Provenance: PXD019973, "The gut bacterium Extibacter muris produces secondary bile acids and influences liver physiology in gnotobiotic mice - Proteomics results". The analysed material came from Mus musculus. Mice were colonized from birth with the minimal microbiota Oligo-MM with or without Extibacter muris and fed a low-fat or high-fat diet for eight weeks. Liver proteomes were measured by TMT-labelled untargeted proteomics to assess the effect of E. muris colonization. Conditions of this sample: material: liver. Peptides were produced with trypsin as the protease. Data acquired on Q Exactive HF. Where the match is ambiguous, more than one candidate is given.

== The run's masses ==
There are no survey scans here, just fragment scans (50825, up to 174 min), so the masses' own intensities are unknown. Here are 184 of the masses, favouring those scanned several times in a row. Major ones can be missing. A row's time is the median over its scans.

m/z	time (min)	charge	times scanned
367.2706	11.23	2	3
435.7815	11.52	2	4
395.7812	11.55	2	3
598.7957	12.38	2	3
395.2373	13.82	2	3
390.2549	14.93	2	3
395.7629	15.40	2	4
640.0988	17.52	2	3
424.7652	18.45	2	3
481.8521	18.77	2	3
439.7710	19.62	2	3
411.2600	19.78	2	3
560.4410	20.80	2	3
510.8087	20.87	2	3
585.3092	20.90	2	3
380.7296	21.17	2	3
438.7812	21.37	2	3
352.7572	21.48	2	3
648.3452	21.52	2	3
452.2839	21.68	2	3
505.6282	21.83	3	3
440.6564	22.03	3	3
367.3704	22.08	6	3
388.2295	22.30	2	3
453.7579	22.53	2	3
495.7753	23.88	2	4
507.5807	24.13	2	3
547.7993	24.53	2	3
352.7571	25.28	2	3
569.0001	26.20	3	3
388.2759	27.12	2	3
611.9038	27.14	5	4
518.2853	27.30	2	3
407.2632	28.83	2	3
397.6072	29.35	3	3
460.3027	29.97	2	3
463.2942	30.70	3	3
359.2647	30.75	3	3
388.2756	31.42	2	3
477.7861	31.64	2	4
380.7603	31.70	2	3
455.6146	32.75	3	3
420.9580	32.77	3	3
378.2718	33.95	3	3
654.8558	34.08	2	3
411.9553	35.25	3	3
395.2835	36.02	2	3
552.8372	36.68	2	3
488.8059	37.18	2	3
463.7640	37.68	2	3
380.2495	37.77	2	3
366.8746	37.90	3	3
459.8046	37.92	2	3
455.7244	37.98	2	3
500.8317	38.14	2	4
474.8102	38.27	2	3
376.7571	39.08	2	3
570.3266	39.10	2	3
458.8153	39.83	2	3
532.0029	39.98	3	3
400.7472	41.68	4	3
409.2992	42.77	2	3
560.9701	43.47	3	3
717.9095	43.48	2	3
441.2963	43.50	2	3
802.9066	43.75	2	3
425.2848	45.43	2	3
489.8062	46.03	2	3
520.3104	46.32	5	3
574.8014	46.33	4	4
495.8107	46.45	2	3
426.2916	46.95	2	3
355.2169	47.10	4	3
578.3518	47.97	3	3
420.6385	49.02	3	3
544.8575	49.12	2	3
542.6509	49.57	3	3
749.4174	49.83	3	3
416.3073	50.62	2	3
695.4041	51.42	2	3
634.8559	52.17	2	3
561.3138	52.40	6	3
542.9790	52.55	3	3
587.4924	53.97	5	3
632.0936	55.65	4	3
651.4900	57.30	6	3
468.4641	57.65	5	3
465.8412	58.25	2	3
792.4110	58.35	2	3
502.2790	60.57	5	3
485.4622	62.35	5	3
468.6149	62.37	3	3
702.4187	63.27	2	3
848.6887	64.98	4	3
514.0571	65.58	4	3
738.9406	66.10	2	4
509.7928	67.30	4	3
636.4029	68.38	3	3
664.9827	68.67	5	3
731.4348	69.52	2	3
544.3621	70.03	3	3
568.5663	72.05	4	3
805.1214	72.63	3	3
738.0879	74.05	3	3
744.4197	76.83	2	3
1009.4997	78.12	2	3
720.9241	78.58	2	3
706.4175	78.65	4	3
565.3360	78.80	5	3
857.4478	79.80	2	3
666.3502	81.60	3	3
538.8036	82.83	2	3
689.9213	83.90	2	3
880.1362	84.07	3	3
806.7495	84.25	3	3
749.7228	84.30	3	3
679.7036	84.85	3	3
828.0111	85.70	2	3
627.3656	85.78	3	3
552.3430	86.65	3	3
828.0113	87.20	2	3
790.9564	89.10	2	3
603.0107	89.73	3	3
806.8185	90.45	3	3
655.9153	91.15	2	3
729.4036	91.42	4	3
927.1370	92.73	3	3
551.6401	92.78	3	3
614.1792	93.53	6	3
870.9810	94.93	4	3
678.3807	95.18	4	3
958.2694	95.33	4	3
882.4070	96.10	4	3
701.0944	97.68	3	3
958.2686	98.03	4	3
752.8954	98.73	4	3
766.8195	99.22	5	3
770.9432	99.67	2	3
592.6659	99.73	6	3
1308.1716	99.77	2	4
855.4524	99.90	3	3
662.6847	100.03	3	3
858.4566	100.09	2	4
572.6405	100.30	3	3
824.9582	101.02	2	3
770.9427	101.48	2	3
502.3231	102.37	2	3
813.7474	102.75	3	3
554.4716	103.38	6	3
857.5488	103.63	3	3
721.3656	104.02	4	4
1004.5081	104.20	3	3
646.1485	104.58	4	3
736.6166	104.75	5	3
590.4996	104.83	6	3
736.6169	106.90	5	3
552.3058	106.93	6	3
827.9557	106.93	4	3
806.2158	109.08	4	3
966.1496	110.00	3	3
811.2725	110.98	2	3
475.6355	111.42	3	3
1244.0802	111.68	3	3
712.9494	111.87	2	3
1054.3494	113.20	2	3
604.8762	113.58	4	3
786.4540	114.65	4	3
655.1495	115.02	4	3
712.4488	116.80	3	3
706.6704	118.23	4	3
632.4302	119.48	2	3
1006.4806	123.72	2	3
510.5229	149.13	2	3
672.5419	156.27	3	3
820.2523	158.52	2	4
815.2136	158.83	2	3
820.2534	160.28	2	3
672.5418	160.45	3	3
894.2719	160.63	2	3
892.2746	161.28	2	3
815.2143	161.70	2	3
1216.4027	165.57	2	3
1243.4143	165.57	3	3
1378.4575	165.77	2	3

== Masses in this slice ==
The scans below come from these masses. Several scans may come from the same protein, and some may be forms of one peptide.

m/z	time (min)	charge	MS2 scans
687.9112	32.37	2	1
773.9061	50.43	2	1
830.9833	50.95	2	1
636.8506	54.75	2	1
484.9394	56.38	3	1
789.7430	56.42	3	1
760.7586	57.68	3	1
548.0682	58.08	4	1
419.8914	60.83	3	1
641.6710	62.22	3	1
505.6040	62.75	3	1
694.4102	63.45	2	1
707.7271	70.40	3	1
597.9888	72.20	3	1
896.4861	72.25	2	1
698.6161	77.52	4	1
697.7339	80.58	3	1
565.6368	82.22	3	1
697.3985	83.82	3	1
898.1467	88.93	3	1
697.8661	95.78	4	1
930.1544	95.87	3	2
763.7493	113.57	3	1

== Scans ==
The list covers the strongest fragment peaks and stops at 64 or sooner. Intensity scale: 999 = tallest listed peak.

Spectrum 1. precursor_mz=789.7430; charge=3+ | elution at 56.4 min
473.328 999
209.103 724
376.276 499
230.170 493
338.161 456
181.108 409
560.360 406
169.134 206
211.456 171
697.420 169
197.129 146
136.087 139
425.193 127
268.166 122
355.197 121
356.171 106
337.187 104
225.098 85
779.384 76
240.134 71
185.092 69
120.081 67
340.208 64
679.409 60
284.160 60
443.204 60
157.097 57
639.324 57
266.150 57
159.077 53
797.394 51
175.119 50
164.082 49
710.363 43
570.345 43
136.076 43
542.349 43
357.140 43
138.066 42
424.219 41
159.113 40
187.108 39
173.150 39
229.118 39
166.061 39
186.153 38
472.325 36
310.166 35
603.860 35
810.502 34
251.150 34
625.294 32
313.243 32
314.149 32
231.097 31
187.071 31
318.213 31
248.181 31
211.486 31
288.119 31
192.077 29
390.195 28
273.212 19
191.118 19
Sequence: HAFSPVASVESASGETLHSPK(tmt) (confidence 99%)
From: Alpha-2-HS-glycoprotein (Ahsg, P29699)
Interpreted peaks:
- 376.276: y(1)
- 473.328: y(2)
- 560.360: y(3)
- 697.420: y(4)
- 810.502: y(5)
- 209.103: b(2)
- 356.171: b(3)
- 443.204: b(4)
- 639.324: b(6)
- 710.363: b(7)
- 797.394: b(8)
- 542.349: y(3)-18
- 679.409: y(4)-18
- 340.208: y(4)-18^2
- 338.161: b(3)-18
- 425.193: b(4)-18
- 779.384: b(8)-18
- 390.195: b(8)-18^2
- 181.108: a(2)
- 157.097: int SP-28
- 159.077: int AS
- 159.113: int SV-28
- 169.134: int PV-28
- 185.092: int SP
- 187.071: int GE
- 187.108: int SV
- 197.129: int PV
- 225.098: int HS
- 229.118: int VE
- 231.097: int ET
- 251.150: int LH
- 266.150: int SPV-18
- 268.166: int PVA
- 284.160: int SPV
- 288.119: int ESA
- 355.197: int SPVA
- 120.081: imm(F)
- 230.170: tag ion

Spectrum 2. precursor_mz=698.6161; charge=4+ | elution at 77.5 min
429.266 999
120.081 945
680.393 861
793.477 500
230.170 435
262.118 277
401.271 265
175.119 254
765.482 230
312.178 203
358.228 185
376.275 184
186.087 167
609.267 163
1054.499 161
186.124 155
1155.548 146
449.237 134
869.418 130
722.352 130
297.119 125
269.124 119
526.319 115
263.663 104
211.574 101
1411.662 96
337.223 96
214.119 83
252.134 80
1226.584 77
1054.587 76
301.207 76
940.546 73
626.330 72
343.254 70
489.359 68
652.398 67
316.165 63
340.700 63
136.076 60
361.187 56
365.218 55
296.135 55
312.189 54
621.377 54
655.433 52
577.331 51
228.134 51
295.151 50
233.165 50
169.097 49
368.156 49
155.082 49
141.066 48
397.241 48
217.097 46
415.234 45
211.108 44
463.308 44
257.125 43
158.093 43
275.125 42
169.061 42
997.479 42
Sequence: (tmt)-AGAPPGLFNVVQGGAATGQFLC(cam)HHR (confidence 99%)
From: 4-trimethylaminobutyraldehyde dehydrogenase (Aldh9a1, Q9JLJ2)
Interpreted peaks:
- 175.119: y(1)
- 312.178: y(2)
- 449.237: y(3)
- 609.267: y(4)
- 722.352: y(5)
- 869.418: y(6)
- 997.479: y(7)
- 1054.499: y(8)
- 1155.548: y(9)
- 1226.584: y(10)
- 1411.662: y(13)
- 301.207: b(1)
- 358.228: b(2)
- 429.266: b(3)
- 526.319: b(4)
- 680.393: b(6)
- 793.477: b(7)
- 940.546: b(8)
- 1054.587: b(9)
- 158.093: y(1)-17
- 295.151: y(2)-17
- 401.271: a(3)
- 652.398: a(6)
- 765.482: a(7)
- 155.082: int PG
- 169.097: int AP
- 186.087: int QG
- 186.124: int NV-28
- 214.119: int NV
- 228.134: int VQ
- 252.134: int PPG
- 257.125: int GGAA
- 262.118: int FN
- 275.125: int HH
- 361.187: int FNV
- 365.218: int PPGL
- 415.234: int PGLF
- 626.330: int PPGLFN
- 120.081: imm(F)
- 230.170: tag ion

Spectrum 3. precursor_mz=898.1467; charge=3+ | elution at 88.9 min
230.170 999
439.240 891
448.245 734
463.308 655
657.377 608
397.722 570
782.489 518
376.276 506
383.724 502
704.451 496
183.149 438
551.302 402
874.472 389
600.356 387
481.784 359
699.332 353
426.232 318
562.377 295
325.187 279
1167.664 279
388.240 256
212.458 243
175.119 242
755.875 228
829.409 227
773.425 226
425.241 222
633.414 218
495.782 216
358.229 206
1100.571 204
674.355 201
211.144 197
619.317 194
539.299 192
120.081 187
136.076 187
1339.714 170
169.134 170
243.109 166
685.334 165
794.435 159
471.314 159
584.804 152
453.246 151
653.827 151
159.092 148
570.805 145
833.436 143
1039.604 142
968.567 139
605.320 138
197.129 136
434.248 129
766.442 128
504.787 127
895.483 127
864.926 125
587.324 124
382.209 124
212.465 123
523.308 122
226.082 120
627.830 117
Sequence: unidentified

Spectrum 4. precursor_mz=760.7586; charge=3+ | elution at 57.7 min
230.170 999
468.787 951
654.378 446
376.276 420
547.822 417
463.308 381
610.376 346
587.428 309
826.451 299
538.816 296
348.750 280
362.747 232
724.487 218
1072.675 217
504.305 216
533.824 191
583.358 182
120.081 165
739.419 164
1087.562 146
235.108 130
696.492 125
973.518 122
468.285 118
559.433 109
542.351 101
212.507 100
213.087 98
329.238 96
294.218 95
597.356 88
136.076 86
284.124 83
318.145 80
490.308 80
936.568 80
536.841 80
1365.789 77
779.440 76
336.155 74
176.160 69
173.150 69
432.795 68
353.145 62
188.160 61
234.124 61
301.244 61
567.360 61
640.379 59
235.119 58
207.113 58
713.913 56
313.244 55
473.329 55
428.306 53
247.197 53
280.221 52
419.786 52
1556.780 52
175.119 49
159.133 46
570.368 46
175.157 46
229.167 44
Sequence: (tmt)-K(tmt)HPDASVNFSEFSK(tmt) (confidence 99%)
From: High mobility group protein B1 (Hmgb1, P63158)
Interpreted peaks:
- 376.276: y(1)
- 463.308: y(2)
- 610.376: y(3)
- 739.419: y(4)
- 826.451: y(5)
- 973.518: y(6)
- 1087.562: y(7)
- 1556.780: y(12)
- 587.428: b(1)
- 294.218: b(1)^2
- 724.487: b(2)
- 362.747: b(2)^2
- 936.568: b(4)
- 468.787: b(4)^2
- 504.305: b(5)^2
- 547.822: b(6)^2
- 597.356: b(7)^2
- 654.378: b(8)^2
- 538.816: b(6)-18^2
- 559.433: a(1)
- 696.492: a(2)
- 207.113: int FS-28
- 213.087: int PD
- 235.108: int FS
- 235.119: int HP
- 284.124: int PDA
- 120.081: imm(F)
- 230.170: tag ion

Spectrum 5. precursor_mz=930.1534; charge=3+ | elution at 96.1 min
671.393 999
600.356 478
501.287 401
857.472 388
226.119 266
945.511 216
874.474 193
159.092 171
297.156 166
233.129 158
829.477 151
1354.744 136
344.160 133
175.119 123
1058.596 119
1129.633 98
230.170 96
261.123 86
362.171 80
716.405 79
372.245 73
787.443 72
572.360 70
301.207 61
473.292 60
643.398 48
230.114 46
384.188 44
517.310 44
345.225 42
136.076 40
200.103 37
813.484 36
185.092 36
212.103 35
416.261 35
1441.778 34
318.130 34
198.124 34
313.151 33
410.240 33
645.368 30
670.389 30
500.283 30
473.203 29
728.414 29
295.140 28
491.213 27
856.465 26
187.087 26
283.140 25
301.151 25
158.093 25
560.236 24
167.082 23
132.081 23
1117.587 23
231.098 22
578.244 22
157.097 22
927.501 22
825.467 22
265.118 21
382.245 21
Sequence: (tmt)-AAEVAWPYTESPQALASAAQTAGLR (confidence 99%)
From: Putative hydroxypyruvate isomerase (Hyi, Q8R1F5)
Interpreted peaks:
- 175.119: y(1)
- 345.225: y(3)
- 416.261: y(4)
- 517.310: y(5)
- 645.368: y(6)
- 716.405: y(7)
- 787.443: y(8)
- 874.474: y(9)
- 945.511: y(10)
- 1058.596: y(11)
- 1129.633: y(12)
- 1354.744: y(14)
- 1441.778: y(15)
- 301.207: b(1)
- 372.245: b(2)
- 501.287: b(3)
- 600.356: b(4)
- 671.393: b(5)
- 857.472: b(6)
- 1117.587: b(8)
- 158.093: y(1)-17
- 500.283: y(5)-17
- 856.465: y(9)-18
- 927.501: y(10)-18
- 473.292: a(3)
- 572.360: a(4)
- 643.398: a(5)
- 829.477: a(6)
- 157.097: int SP-28
- 167.082: int SP-18
- 185.092: int SP
- 198.124: int PQ-28
- 200.103: int QA
- 212.103: int QT-18
- 226.119: int PQ
- 230.114: int QT
- 231.098: int TE
- 233.129: int PY-28
- 261.123: int PY
- 265.118: int YT
- 283.140: int AQT-18
- 295.140: int SPQ-18
- 297.156: int PQA
- 301.151: int AQT
- 313.151: int SPQ
- 318.130: int TES
- 344.160: int PYT-18
- 362.171: int PYT
- 384.188: int SPQA
- 410.240: int PQAL
- 491.213: int PYTE
- 578.244: int PYTES
- 136.076: imm(Y)
- 159.092: imm(W)
- 230.170: tag ion

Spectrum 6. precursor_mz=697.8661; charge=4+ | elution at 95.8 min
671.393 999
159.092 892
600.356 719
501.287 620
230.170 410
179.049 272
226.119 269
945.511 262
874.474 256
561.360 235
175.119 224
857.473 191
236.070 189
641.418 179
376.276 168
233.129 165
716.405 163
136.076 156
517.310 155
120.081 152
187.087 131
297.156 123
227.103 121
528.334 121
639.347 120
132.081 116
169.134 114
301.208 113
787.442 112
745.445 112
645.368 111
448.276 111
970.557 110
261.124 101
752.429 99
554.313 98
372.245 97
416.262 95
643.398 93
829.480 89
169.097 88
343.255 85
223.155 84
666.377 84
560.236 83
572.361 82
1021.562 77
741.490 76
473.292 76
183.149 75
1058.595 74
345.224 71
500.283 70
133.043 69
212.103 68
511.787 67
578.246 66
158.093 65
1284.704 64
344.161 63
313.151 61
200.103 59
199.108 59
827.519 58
Same neutral mass as scan 5, at another charge and at about the same time. The peaks in common include scan 5's y(4), y(5), y(6), y(7), y(8), y(9), y(10) and y(11).
Sequence: (tmt)-AAEVAWPYTESPQALASAAQTAGLR (confidence 99%)
From: Putative hydroxypyruvate isomerase (Hyi, Q8R1F5)
Interpreted peaks:
- 175.119: y(1)
- 345.224: y(3)
- 416.262: y(4)
- 517.310: y(5)
- 645.368: y(6)
- 716.405: y(7)
- 787.442: y(8)
- 874.474: y(9)
- 945.511: y(10)
- 1058.595: y(11)
- 301.208: b(1)
- 372.245: b(2)
- 501.287: b(3)
- 600.356: b(4)
- 671.393: b(5)
- 857.473: b(6)
- 158.093: y(1)-17
- 500.283: y(5)-17
- 473.292: a(3)
- 572.361: a(4)
- 643.398: a(5)
- 829.480: a(6)
- 200.103: int QA
- 226.119: int PQ
- 233.129: int PY-28
- 261.124: int PY
- 297.156: int PQA
- 313.151: int SPQ
- 578.246: int PYTES
- 136.076: imm(Y)
- 159.092: imm(W)
- 230.170: tag ion

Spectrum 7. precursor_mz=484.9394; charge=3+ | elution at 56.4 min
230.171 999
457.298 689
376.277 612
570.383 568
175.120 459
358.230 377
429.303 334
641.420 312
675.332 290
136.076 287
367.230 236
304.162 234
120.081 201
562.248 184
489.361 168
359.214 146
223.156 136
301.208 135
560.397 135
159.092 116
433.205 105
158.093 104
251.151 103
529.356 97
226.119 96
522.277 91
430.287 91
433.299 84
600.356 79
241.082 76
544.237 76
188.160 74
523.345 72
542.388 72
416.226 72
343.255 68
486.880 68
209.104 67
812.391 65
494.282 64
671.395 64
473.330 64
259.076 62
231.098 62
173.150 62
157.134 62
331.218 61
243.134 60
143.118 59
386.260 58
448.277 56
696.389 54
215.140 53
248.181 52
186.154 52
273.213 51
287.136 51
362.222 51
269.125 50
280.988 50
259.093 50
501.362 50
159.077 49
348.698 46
Sequence: (tmt)-AGVLAHLEEER (confidence 99%)
From: Myosin-9 (Myh9, Q8VDD5) (or a close relative)
Interpreted peaks:
- 175.120: y(1)
- 304.162: y(2)
- 433.205: y(3)
- 562.248: y(4)
- 675.332: y(5)
- 812.391: y(6)
- 301.208: b(1)
- 358.230: b(2)
- 457.298: b(3)
- 570.383: b(4)
- 641.420: b(5)
- 158.093: y(1)-17
- 287.136: y(2)-17
- 544.237: y(4)-18
- 273.213: a(1)
- 429.303: a(3)
- 542.388: a(4)
- 209.104: int AH
- 215.140: int LE-28
- 223.156: int HL-28
- 231.098: int EE-28
- 241.082: int EE-18
- 243.134: int LE
- 251.151: int HL
- 259.093: int EE
- 230.171: tag ion

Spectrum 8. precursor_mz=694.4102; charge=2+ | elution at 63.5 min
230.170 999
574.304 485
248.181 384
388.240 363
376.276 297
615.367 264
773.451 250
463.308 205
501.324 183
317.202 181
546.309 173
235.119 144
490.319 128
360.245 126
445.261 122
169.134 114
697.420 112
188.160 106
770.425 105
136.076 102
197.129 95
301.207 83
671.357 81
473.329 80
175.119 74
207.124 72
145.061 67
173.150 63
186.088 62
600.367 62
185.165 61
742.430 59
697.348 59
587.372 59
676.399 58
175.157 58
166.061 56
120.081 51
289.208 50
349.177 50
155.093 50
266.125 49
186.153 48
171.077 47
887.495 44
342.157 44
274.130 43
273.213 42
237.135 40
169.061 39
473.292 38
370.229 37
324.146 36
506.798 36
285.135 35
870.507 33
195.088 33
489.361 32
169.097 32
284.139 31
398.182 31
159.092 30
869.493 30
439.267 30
Sequence: (tmt)-SALNPWNK(tmt) (confidence 99%)
From: 4-hydroxyphenylpyruvate dioxygenase (Hpd, P49429)
Interpreted peaks:
- 376.276: y(1)
- 490.319: y(2)
- 676.399: y(3)
- 773.451: y(4)
- 887.495: y(5)
- 317.202: b(1)
- 388.240: b(2)
- 501.324: b(3)
- 615.367: b(4)
- 473.292: y(2)-17
- 370.229: b(2)-18
- 289.208: a(1)
- 360.245: a(2)
- 473.329: a(3)
- 587.372: a(4)
- 398.182: int NPW
- 159.092: imm(W)
- 230.170: tag ion

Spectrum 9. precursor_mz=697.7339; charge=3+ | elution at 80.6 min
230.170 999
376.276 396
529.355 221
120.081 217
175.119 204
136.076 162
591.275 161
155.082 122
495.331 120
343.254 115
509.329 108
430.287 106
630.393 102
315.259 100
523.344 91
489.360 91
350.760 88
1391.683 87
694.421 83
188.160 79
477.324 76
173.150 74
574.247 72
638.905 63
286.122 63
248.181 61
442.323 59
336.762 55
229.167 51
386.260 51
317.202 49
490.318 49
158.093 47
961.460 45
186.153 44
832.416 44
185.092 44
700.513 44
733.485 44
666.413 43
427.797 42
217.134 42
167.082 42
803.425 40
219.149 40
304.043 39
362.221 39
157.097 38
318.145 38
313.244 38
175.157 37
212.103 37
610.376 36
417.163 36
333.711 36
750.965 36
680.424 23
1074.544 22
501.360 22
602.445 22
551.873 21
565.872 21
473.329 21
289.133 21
Sequence: (tmt)-LK(tmt)PGYLEQLPGMMR (confidence 99%)
From: Glutathione S-transferase Mu 7 (Gstm7, Q80W21)
Interpreted peaks:
- 175.119: y(1)
- 591.275: y(5)
- 832.416: y(7)
- 961.460: y(8)
- 1074.544: y(9)
- 1391.683: y(12)
- 343.254: b(1)
- 700.513: b(2)
- 350.760: b(2)^2
- 427.797: b(4)^2
- 509.329: b(5)^2
- 565.872: b(6)^2
- 630.393: b(7)^2
- 694.421: b(8)^2
- 750.965: b(9)^2
- 158.093: y(1)-17
- 289.133: y(2)-17
- 574.247: y(5)-17
- 315.259: a(1)
- 286.122: int PGM
- 318.145: int PGY
- 417.163: int PGMM
- 136.076: imm(Y)
- 230.170: tag ion

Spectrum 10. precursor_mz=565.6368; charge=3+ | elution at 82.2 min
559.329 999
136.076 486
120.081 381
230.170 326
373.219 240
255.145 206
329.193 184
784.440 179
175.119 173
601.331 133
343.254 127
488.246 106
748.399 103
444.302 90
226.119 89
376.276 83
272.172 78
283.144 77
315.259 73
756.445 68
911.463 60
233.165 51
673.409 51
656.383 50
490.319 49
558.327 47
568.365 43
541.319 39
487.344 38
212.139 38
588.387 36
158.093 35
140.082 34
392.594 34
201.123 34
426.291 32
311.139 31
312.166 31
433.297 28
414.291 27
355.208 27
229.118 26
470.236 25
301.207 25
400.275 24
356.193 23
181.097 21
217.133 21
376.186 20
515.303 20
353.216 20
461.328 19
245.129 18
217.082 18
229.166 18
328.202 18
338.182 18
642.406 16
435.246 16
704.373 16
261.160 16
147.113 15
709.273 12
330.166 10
Sequence: (tmt)-ITDPQYFLDTPR (confidence 99%)
From: Putative hydroxypyruvate isomerase (Hyi, Q8R1F5)
Interpreted peaks:
- 175.119: y(1)
- 272.172: y(2)
- 373.219: y(3)
- 488.246: y(4)
- 601.331: y(5)
- 748.399: y(6)
- 911.463: y(7)
- 343.254: b(1)
- 444.302: b(2)
- 559.329: b(3)
- 656.383: b(4)
- 784.440: b(5)
- 158.093: y(1)-17
- 255.145: y(2)-17
- 355.208: y(3)-18
- 356.193: y(3)-17
- 470.236: y(4)-18
- 426.291: b(2)-18
- 541.319: b(3)-18
- 315.259: a(1)
- 756.445: a(5)
- 201.123: int LD-28
- 217.082: int TD
- 226.119: int PQ
- 229.118: int LD
- 233.165: int FL-28
- 261.160: int FL
- 283.144: int YF-28
- 311.139: int YF
- 330.166: int LDT
- 376.186: int FLD
- 120.081: imm(F)
- 136.076: imm(Y)
- 230.170: tag ion

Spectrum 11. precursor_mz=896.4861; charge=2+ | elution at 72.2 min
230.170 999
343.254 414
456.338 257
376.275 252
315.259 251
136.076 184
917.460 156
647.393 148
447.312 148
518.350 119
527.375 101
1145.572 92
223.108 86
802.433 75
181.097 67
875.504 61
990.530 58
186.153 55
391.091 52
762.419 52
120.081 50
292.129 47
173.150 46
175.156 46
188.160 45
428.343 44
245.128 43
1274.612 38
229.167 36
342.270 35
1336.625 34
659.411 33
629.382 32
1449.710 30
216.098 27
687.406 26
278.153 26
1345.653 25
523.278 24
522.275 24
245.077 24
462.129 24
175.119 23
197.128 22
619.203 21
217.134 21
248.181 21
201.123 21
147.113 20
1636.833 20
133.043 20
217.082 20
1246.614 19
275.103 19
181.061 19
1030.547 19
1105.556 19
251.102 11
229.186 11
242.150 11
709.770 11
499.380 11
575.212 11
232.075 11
Sequence: (tmt)-ILAC(cam)DDLDEAAK(tmt) (confidence 99%)
From: Succinate--CoA ligase [ADP-forming] subunit beta, mitochondrial (Sucla2, Q9Z2I9)
Interpreted peaks:
- 376.275: y(1)
- 447.312: y(2)
- 518.350: y(3)
- 647.393: y(4)
- 762.419: y(5)
- 875.504: y(6)
- 990.530: y(7)
- 1105.556: y(8)
- 1336.625: y(10)
- 1449.710: y(11)
- 343.254: b(1)
- 456.338: b(2)
- 527.375: b(3)
- 687.406: b(4)
- 802.433: b(5)
- 917.460: b(6)
- 1030.547: b(7)
- 1145.572: b(8)
- 1274.612: b(9)
- 1345.653: b(10)
- 629.382: y(4)-18
- 315.259: a(1)
- 428.343: a(2)
- 499.380: a(3)
- 659.411: a(4)
- 1246.614: a(9)
- 217.082: int DE-28
- 232.075: int AC(cam)
- 245.077: int DE
- 391.091: int C(cam)DD
- 462.129: int AC(cam)DD
- 133.043: imm(C(cam))
- 230.170: tag ion

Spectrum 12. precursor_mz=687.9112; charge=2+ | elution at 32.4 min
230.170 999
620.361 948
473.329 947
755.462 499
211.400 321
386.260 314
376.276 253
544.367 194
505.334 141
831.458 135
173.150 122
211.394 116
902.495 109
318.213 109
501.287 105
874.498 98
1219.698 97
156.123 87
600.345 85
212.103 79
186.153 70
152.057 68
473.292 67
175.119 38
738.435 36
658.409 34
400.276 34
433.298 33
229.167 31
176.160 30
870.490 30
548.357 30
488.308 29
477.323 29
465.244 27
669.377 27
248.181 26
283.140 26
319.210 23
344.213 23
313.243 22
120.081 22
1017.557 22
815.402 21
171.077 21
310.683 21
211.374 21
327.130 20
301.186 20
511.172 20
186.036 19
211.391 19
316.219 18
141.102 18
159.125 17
Sequence: FK(tmt)DPNAPK(tmt) (confidence 99%)
From: High mobility group protein B1 (Hmgb1, P63158)
Interpreted peaks:
- 376.276: y(1)
- 473.329: y(2)
- 544.367: y(3)
- 658.409: y(4)
- 755.462: y(5)
- 870.490: y(6)
- 505.334: b(2)
- 620.361: b(3)
- 831.458: b(5)
- 902.495: b(6)
- 738.435: y(5)-17
- 488.308: b(2)-17
- 874.498: a(6)
- 212.103: int PN
- 283.140: int PNA
- 327.130: int DPN
- 473.292: int K(tmt)D
- 120.081: imm(F)
- 230.170: tag ion

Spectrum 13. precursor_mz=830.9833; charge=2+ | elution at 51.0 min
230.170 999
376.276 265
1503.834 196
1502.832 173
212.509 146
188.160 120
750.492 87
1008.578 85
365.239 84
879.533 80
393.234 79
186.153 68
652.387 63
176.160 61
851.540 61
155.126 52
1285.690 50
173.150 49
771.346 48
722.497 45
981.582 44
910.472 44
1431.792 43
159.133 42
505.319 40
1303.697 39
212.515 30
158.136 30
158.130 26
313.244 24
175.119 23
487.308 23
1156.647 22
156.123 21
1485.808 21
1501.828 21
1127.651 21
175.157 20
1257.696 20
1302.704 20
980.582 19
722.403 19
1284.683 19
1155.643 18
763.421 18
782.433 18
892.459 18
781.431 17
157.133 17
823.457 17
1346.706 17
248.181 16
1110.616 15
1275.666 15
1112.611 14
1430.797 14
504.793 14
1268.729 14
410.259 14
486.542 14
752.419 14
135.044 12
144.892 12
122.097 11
Sequence: (tmt)-YK(tmt)EEFEK(tmt) selected as M+1 (confidence 85%)
From: LIM and SH3 domain protein 1 (Lasp1, Q61792)
Interpreted peaks:
- 376.276: y(1)
- 505.319: y(2)
- 652.387: y(3)
- 781.431: y(4)
- 910.472: y(5)
- 393.234: b(1)
- 750.492: b(2)
- 879.533: b(3)
- 1008.578: b(4)
- 504.793: b(4)^2
- 1155.643: b(5)
- 1284.683: b(6)
- 487.308: y(2)-18
- 763.421: y(4)-18
- 892.459: y(5)-18
- 365.239: a(1)
- 722.497: a(2)
- 851.540: a(3)
- 980.582: a(4)
- 1127.651: a(5)
- 230.170: tag ion
- 782.433: y(4)+i
- 981.582: a(4)+i
- 1156.647: b(5)+i
- 1285.690: b(6)+i

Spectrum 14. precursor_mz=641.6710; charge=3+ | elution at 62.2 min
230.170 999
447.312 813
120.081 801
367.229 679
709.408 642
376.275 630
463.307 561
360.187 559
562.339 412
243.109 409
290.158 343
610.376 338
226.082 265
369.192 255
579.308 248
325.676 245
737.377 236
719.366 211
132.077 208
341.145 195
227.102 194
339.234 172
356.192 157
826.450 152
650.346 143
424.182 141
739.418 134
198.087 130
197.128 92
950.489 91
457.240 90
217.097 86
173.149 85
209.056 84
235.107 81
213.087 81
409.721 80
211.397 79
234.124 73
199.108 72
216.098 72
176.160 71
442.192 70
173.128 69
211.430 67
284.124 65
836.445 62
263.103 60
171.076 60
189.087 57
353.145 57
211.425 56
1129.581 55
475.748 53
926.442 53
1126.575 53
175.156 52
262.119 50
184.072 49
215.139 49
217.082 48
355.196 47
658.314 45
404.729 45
Relative to scan 4, this peptide measures about 357.26 Da lighter. The peaks in common include scan 4's y(1), y(2), y(3), y(4) and y(5). Shifted by that mass, divided by the ion's charge: scan 4's b(2) to 367.229 (b(1) here), b(4) to 579.308 (b(3) here), b(4)^2 to 290.158 (b(3)^2 here), b(5)^2 to 325.676 (b(4)^2 here), b(6)^2 to 369.192 (b(5)^2 here).
Sequence: (tmt)-HPDASVNFSEFSK(tmt) (confidence 99%)
From: High mobility group protein B1 (Hmgb1, P63158)
Interpreted peaks:
- 376.275: y(1)
- 463.307: y(2)
- 610.376: y(3)
- 739.418: y(4)
- 826.450: y(5)
- 367.229: b(1)
- 579.308: b(3)
- 290.158: b(3)^2
- 650.346: b(4)
- 325.676: b(4)^2
- 737.377: b(5)
- 369.192: b(5)^2
- 836.445: b(6)
- 950.489: b(7)
- 475.748: b(7)^2
- 719.366: b(5)-18
- 360.187: b(5)-18^2
- 409.721: b(6)-18^2
- 339.234: a(1)
- 189.087: int SE-28
- 213.087: int PD
- 217.082: int SE
- 217.097: int FS-18
- 234.124: int NF-28
- 235.107: int FS
- 262.119: int NF
- 284.124: int PDA
- 120.081: imm(F)
- 230.170: tag ion

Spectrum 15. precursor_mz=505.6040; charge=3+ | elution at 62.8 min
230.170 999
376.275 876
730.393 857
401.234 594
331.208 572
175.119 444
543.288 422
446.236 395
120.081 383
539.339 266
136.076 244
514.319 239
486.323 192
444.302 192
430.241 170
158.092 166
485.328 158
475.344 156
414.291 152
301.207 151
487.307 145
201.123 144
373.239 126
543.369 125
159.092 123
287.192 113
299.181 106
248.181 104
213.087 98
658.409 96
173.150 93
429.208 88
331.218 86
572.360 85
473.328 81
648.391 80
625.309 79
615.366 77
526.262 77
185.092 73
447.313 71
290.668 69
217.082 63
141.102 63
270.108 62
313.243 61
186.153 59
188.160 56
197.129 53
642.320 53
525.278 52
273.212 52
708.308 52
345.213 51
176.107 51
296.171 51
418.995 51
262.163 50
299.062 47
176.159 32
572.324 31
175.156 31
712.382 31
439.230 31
Sequence: (tmt)-GNLTDLEPN(deam)GVR (confidence 99%)
From: 4-hydroxyphenylpyruvate dioxygenase (Hpd, P49429)
Interpreted peaks:
- 175.119: y(1)
- 331.208: y(3)
- 446.236: y(4)
- 543.288: y(5)
- 287.192: b(1)
- 401.234: b(2)
- 514.319: b(3)
- 615.366: b(4)
- 730.393: b(5)
- 158.092: y(1)-17
- 429.208: y(4)-17
- 526.262: y(5)-17
- 712.382: b(5)-18
- 373.239: a(2)
- 486.323: a(3)
- 185.092: int PN(deam)-28
- 213.087: int PN(deam)
- 217.082: int TD
- 270.108: int PN(deam)G
- 230.170: tag ion

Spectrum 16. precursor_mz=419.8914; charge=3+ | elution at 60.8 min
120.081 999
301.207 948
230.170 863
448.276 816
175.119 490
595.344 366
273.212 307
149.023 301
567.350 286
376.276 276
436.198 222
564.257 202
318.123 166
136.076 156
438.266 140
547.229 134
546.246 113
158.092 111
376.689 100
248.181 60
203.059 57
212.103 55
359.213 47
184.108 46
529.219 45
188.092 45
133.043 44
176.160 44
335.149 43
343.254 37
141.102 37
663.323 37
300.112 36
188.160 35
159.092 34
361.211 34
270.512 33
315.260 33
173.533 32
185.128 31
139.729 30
Sequence: (tmt)-AFFVQTC(cam)R (confidence 99%)
From: High mobility group protein B1 (Hmgb1, P63158) (or a close relative)
Interpreted peaks:
- 175.119: y(1)
- 335.149: y(2)
- 436.198: y(3)
- 564.257: y(4)
- 663.323: y(5)
- 301.207: b(1)
- 448.276: b(2)
- 595.344: b(3)
- 158.092: y(1)-17
- 318.123: y(2)-17
- 546.246: y(4)-18
- 547.229: y(4)-17
- 273.212: a(1)
- 567.350: a(3)
- 120.081: imm(F)
- 133.043: imm(C(cam))
- 230.170: tag ion

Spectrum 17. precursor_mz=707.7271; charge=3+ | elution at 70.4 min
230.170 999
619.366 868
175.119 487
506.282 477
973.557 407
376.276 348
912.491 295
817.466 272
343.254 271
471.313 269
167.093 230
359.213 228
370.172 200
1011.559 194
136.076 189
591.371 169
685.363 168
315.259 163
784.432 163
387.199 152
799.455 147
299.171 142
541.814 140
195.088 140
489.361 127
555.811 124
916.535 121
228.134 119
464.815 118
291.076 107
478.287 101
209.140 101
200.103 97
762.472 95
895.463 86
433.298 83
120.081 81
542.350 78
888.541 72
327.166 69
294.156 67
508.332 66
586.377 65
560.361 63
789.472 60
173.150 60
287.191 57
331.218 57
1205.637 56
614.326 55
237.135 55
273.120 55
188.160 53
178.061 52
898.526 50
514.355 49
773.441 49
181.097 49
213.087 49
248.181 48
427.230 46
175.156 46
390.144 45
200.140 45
Sequence: (tmt)-EFLPTVGHVQVAQVPDR (confidence 99%)
From: Putative hydroxypyruvate isomerase (Hyi, Q8R1F5)
Interpreted peaks:
- 175.119: y(1)
- 387.199: y(3)
- 614.326: y(5)
- 685.363: y(6)
- 784.432: y(7)
- 912.491: y(8)
- 1011.559: y(9)
- 1205.637: y(11)
- 359.213: b(1)
- 506.282: b(2)
- 619.366: b(3)
- 817.466: b(5)
- 916.535: b(6)
- 973.557: b(7)
- 555.811: b(8)^2
- 273.120: y(2)-17
- 370.172: y(3)-17
- 895.463: y(8)-17
- 799.455: b(5)-18
- 898.526: b(6)-18
- 331.218: a(1)
- 478.287: a(2)
- 591.371: a(3)
- 789.472: a(5)
- 888.541: a(6)
- 167.093: int GH-28
- 195.088: int GH
- 200.103: int AQ
- 200.140: int VQ-28
- 209.140: int HV-28
- 213.087: int PD
- 228.134: int VQ
- 237.135: int HV
- 294.156: int VGH
- 299.171: int QVA
- 427.230: int QVAQ
- 120.081: imm(F)
- 230.170: tag ion

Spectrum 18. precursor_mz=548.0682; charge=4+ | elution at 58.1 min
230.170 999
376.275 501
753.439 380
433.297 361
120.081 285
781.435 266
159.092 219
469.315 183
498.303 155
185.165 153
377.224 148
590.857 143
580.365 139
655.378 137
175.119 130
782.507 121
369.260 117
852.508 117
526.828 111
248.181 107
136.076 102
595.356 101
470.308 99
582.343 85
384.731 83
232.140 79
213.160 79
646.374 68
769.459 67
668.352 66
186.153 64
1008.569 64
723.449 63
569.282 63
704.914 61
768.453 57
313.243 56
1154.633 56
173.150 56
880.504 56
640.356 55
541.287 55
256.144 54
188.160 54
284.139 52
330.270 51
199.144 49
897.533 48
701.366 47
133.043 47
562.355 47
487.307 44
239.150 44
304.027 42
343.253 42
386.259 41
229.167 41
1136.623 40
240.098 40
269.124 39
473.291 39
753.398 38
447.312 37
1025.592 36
Sequence: IVREPWVEQDK(tmt)FGK(tmt) (confidence 99%)
From: 4-hydroxyphenylpyruvate dioxygenase (Hpd, P49429)
Interpreted peaks:
- 376.275: y(1)
- 433.297: y(2)
- 580.365: y(3)
- 469.315: y(4)^2
- 526.828: y(5)^2
- 590.857: y(6)^2
- 655.378: y(7)^2
- 704.914: y(8)^2
- 213.160: b(2)
- 369.260: b(3)
- 498.303: b(4)
- 595.356: b(5)
- 781.435: b(6)
- 880.504: b(7)
- 562.355: y(3)-18
- 582.343: y(6)-17^2
- 646.374: y(7)-18^2
- 185.165: a(2)
- 470.308: a(4)
- 753.439: a(6)
- 852.508: a(7)
- 256.144: int PW-28
- 284.139: int PW
- 473.291: int DK(tmt)
- 569.282: int REPW
- 120.081: imm(F)
- 159.092: imm(W)
- 230.170: tag ion

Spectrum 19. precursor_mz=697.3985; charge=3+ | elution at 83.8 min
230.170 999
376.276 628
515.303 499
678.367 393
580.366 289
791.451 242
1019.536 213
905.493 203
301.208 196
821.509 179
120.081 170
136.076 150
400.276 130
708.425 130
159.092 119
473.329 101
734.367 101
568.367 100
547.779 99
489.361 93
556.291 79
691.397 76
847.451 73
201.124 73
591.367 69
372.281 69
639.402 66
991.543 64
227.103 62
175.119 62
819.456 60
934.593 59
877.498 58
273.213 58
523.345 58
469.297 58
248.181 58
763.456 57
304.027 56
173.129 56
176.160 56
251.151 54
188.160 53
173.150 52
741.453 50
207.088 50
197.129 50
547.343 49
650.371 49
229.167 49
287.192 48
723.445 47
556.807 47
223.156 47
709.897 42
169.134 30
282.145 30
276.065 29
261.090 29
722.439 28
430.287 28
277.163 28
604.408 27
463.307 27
Sequence: (tmt)-AVDYLNNHLLQGFK(tmt) (confidence 99%)
From: Alpha-2-HS-glycoprotein (Ahsg, P29699)
Interpreted peaks:
- 376.276: y(1)
- 523.345: y(2)
- 580.366: y(3)
- 708.425: y(4)
- 821.509: y(5)
- 934.593: y(6)
- 650.371: y(9)^2
- 301.208: b(1)
- 400.276: b(2)
- 515.303: b(3)
- 678.367: b(4)
- 791.451: b(5)
- 905.493: b(6)
- 1019.536: b(7)
- 273.213: a(1)
- 372.281: a(2)
- 763.456: a(5)
- 877.498: a(6)
- 991.543: a(7)
- 691.397: p-18^3
- 223.156: int HL-28
- 251.151: int HL
- 120.081: imm(F)
- 136.076: imm(Y)
- 230.170: tag ion

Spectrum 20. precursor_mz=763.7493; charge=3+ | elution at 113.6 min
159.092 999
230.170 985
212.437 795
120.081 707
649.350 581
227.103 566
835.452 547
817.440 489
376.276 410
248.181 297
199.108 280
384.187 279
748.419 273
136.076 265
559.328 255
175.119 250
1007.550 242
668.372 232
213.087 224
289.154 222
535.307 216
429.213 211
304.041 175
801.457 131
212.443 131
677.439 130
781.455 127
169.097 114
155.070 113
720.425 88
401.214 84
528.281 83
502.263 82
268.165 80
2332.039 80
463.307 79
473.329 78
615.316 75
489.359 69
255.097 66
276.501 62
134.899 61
Sequence: (tmt)-FSANVSWLFPELPGLPER selected as M+1 (confidence 99%)
From: Putative hydroxypyruvate isomerase (Hyi, Q8R1F5)
Interpreted peaks:
- 175.119: y(1)
- 401.214: y(3)
- 668.372: y(6)
- 781.455: y(7)
- 1007.550: y(9)
- 535.307: b(3)
- 649.350: b(4)
- 748.419: b(5)
- 835.452: b(6)
- 384.187: y(3)-17
- 817.440: b(6)-18
- 720.425: a(5)
- 199.108: int PE-28
- 227.103: int PE
- 268.165: int LPG
- 120.081: imm(F)
- 159.092: imm(W)
- 230.170: tag ion

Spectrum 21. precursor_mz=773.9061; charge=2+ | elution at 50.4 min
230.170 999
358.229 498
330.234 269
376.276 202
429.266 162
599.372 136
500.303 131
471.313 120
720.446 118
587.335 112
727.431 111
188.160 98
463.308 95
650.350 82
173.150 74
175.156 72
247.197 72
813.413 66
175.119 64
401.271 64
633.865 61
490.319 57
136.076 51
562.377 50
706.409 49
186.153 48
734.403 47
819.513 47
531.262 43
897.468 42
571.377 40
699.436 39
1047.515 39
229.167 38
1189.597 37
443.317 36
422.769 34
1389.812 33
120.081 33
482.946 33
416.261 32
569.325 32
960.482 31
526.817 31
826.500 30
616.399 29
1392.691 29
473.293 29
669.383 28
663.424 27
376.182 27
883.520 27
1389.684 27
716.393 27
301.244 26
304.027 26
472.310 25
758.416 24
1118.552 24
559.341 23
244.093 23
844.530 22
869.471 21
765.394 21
Sequence: (tmt)-QAASFYC(cam)NK(tmt) (confidence 99%)
From: 4-hydroxyphenylpyruvate dioxygenase (Hpd, P49429)
Interpreted peaks:
- 376.276: y(1)
- 490.319: y(2)
- 650.350: y(3)
- 813.413: y(4)
- 960.482: y(5)
- 1047.515: y(6)
- 1118.552: y(7)
- 1189.597: y(8)
- 358.229: b(1)
- 429.266: b(2)
- 500.303: b(3)
- 587.335: b(4)
- 734.403: b(5)
- 897.468: b(6)
- 473.293: y(2)-17
- 569.325: b(4)-18
- 716.393: b(5)-18
- 330.234: a(1)
- 401.271: a(2)
- 472.310: a(3)
- 559.341: a(4)
- 706.409: a(5)
- 869.471: a(6)
- 765.394: p-17^2
- 120.081: imm(F)
- 136.076: imm(Y)
- 230.170: tag ion
Likely also present: (tmt)-QLQQVGTVSK(tmt)/2 at m/z 773.47, with y(2) 463.308, b(2) 471.313, y(3) 562.377, b(3) 599.372, y(4) 663.424, y(5) 720.446, b(4) 727.431, y(6) 819.513, b(5) 826.500, b(6) 883.520

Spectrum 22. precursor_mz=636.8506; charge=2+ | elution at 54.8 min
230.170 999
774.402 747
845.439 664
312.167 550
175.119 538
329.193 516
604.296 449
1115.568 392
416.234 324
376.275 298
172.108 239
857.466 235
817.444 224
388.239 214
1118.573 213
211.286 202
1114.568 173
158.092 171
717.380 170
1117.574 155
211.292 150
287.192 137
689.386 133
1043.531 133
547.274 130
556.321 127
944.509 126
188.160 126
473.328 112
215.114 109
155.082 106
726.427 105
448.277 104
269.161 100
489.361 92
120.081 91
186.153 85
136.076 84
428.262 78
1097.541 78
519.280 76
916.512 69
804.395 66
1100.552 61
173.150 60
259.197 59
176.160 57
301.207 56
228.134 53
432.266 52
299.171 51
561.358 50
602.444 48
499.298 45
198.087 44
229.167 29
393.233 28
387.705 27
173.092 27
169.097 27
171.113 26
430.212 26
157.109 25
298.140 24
Sequence: (tmt)-GEMGLGAVPGR (confidence 99%)
From: Putative hydroxypyruvate isomerase (Hyi, Q8R1F5)
Interpreted peaks:
- 175.119: y(1)
- 329.193: y(3)
- 428.262: y(4)
- 499.298: y(5)
- 556.321: y(6)
- 726.427: y(8)
- 857.466: y(9)
- 287.192: b(1)
- 416.234: b(2)
- 547.274: b(3)
- 604.296: b(4)
- 717.380: b(5)
- 774.402: b(6)
- 845.439: b(7)
- 944.509: b(8)
- 157.109: y(1)-18
- 158.092: y(1)-17
- 215.114: y(2)-17
- 312.167: y(3)-17
- 259.197: a(1)
- 388.239: a(2)
- 519.280: a(3)
- 689.386: a(5)
- 817.444: a(7)
- 916.512: a(8)
- 155.082: int PG
- 171.113: int GL
- 228.134: int GLG
- 299.171: int GLGA
- 230.170: tag ion

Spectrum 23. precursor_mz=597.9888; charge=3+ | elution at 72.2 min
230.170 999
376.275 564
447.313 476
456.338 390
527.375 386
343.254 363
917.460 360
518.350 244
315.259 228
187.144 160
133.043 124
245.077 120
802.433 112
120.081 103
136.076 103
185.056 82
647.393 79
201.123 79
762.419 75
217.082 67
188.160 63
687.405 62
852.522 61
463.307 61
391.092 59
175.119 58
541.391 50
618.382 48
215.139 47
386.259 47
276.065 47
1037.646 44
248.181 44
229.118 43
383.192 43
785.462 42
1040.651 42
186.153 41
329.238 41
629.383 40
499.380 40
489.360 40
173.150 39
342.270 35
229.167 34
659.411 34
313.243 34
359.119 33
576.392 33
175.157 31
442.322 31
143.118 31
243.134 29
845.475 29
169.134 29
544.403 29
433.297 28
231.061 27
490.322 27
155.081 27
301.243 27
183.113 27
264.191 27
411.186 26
Same neutral mass as scan 11, in a different charge state and at about the same time. Recurring here: that scan's b(4), b(5), b(6), y(1), y(2), y(3), y(4) and y(5).
Sequence: (tmt)-ILAC(cam)DDLDEAAK(tmt) (confidence 99%)
From: Succinate--CoA ligase [ADP-forming] subunit beta, mitochondrial (Sucla2, Q9Z2I9)
Interpreted peaks:
- 376.275: y(1)
- 447.313: y(2)
- 518.350: y(3)
- 647.393: y(4)
- 762.419: y(5)
- 343.254: b(1)
- 456.338: b(2)
- 527.375: b(3)
- 687.405: b(4)
- 802.433: b(5)
- 917.460: b(6)
- 629.383: y(4)-18
- 315.259: a(1)
- 499.380: a(3)
- 659.411: a(4)
- 201.123: int DL-28
- 217.082: int DE-28
- 229.118: int DL
- 231.061: int DD
- 245.077: int DE
- 276.065: int C(cam)D
- 391.092: int C(cam)DD
- 133.043: imm(C(cam))
- 230.170: tag ion

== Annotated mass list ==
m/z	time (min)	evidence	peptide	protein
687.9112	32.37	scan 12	FK(tmt)DPNAPK(tmt)	Hmgb1
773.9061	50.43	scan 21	(tmt)-QAASFYC(cam)NK(tmt)	Hpd
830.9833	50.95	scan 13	(tmt)-YK(tmt)EEFEK(tmt) selected as M+1	Lasp1
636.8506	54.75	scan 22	(tmt)-GEMGLGAVPGR	Hyi
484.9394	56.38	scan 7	(tmt)-AGVLAHLEEER	Myh9 (or a close relative)
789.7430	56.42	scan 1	HAFSPVASVESASGETLHSPK(tmt)	Ahsg
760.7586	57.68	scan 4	(tmt)-K(tmt)HPDASVNFSEFSK(tmt)	Hmgb1
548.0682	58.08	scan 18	IVREPWVEQDK(tmt)FGK(tmt)	Hpd
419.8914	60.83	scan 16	(tmt)-AFFVQTC(cam)R	Hmgb1 (or a close relative)
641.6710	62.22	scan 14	(tmt)-HPDASVNFSEFSK(tmt)	Hmgb1
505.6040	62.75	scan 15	(tmt)-GNLTDLEPN(deam)GVR	Hpd
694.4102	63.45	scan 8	(tmt)-SALNPWNK(tmt)	Hpd
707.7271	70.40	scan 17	(tmt)-EFLPTVGHVQVAQVPDR	Hyi
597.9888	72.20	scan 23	(tmt)-ILAC(cam)DDLDEAAK(tmt)	Sucla2
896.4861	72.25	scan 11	(tmt)-ILAC(cam)DDLDEAAK(tmt)	Sucla2
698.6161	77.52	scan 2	(tmt)-AGAPPGLFNVVQGGAATGQFLC(cam)HHR	Aldh9a1
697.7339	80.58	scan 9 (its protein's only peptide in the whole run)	(tmt)-LK(tmt)PGYLEQLPGMMR	Gstm7 (rests on one peptide)
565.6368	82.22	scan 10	(tmt)-ITDPQYFLDTPR	Hyi
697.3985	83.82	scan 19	(tmt)-AVDYLNNHLLQGFK(tmt)	Ahsg
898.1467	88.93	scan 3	not assigned	-
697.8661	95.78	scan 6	(tmt)-AAEVAWPYTESPQALASAAQTAGLR	Hyi
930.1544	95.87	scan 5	(tmt)-AAEVAWPYTESPQALASAAQTAGLR	Hyi
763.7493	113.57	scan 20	(tmt)-FSANVSWLFPELPGLPER selected as M+1	Hyi

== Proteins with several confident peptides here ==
- Scans 1 and 19: 2 peptides of Alpha-2-HS-glycoprotein (Ahsg, P29699). These scans cover residues 44-57 and 302-322 of its 345 residues.
- Scans 4, 12, 14 and 16: 4 peptides of High mobility group protein B1 (Hmgb1, P63158). These scans cover residues 17-24, 30-43 and 89-96 of its 215 residues. 1 of the peptides could also come from a close relative.
- Scans 5, 6, 10, 17, 20 and 22: 5 peptides of Putative hydroxypyruvate isomerase (Hyi, Q8R1F5). These scans cover residues 6-23, 34-58, 72-82, 156-167 and 203-219 of its 277 residues.
- Scans 8, 15, 18 and 21: 4 peptides of 4-hydroxyphenylpyruvate dioxygenase (Hpd, P49429). These scans cover residues 31-39, 73-80, 117-130 and 379-390 of its 393 residues.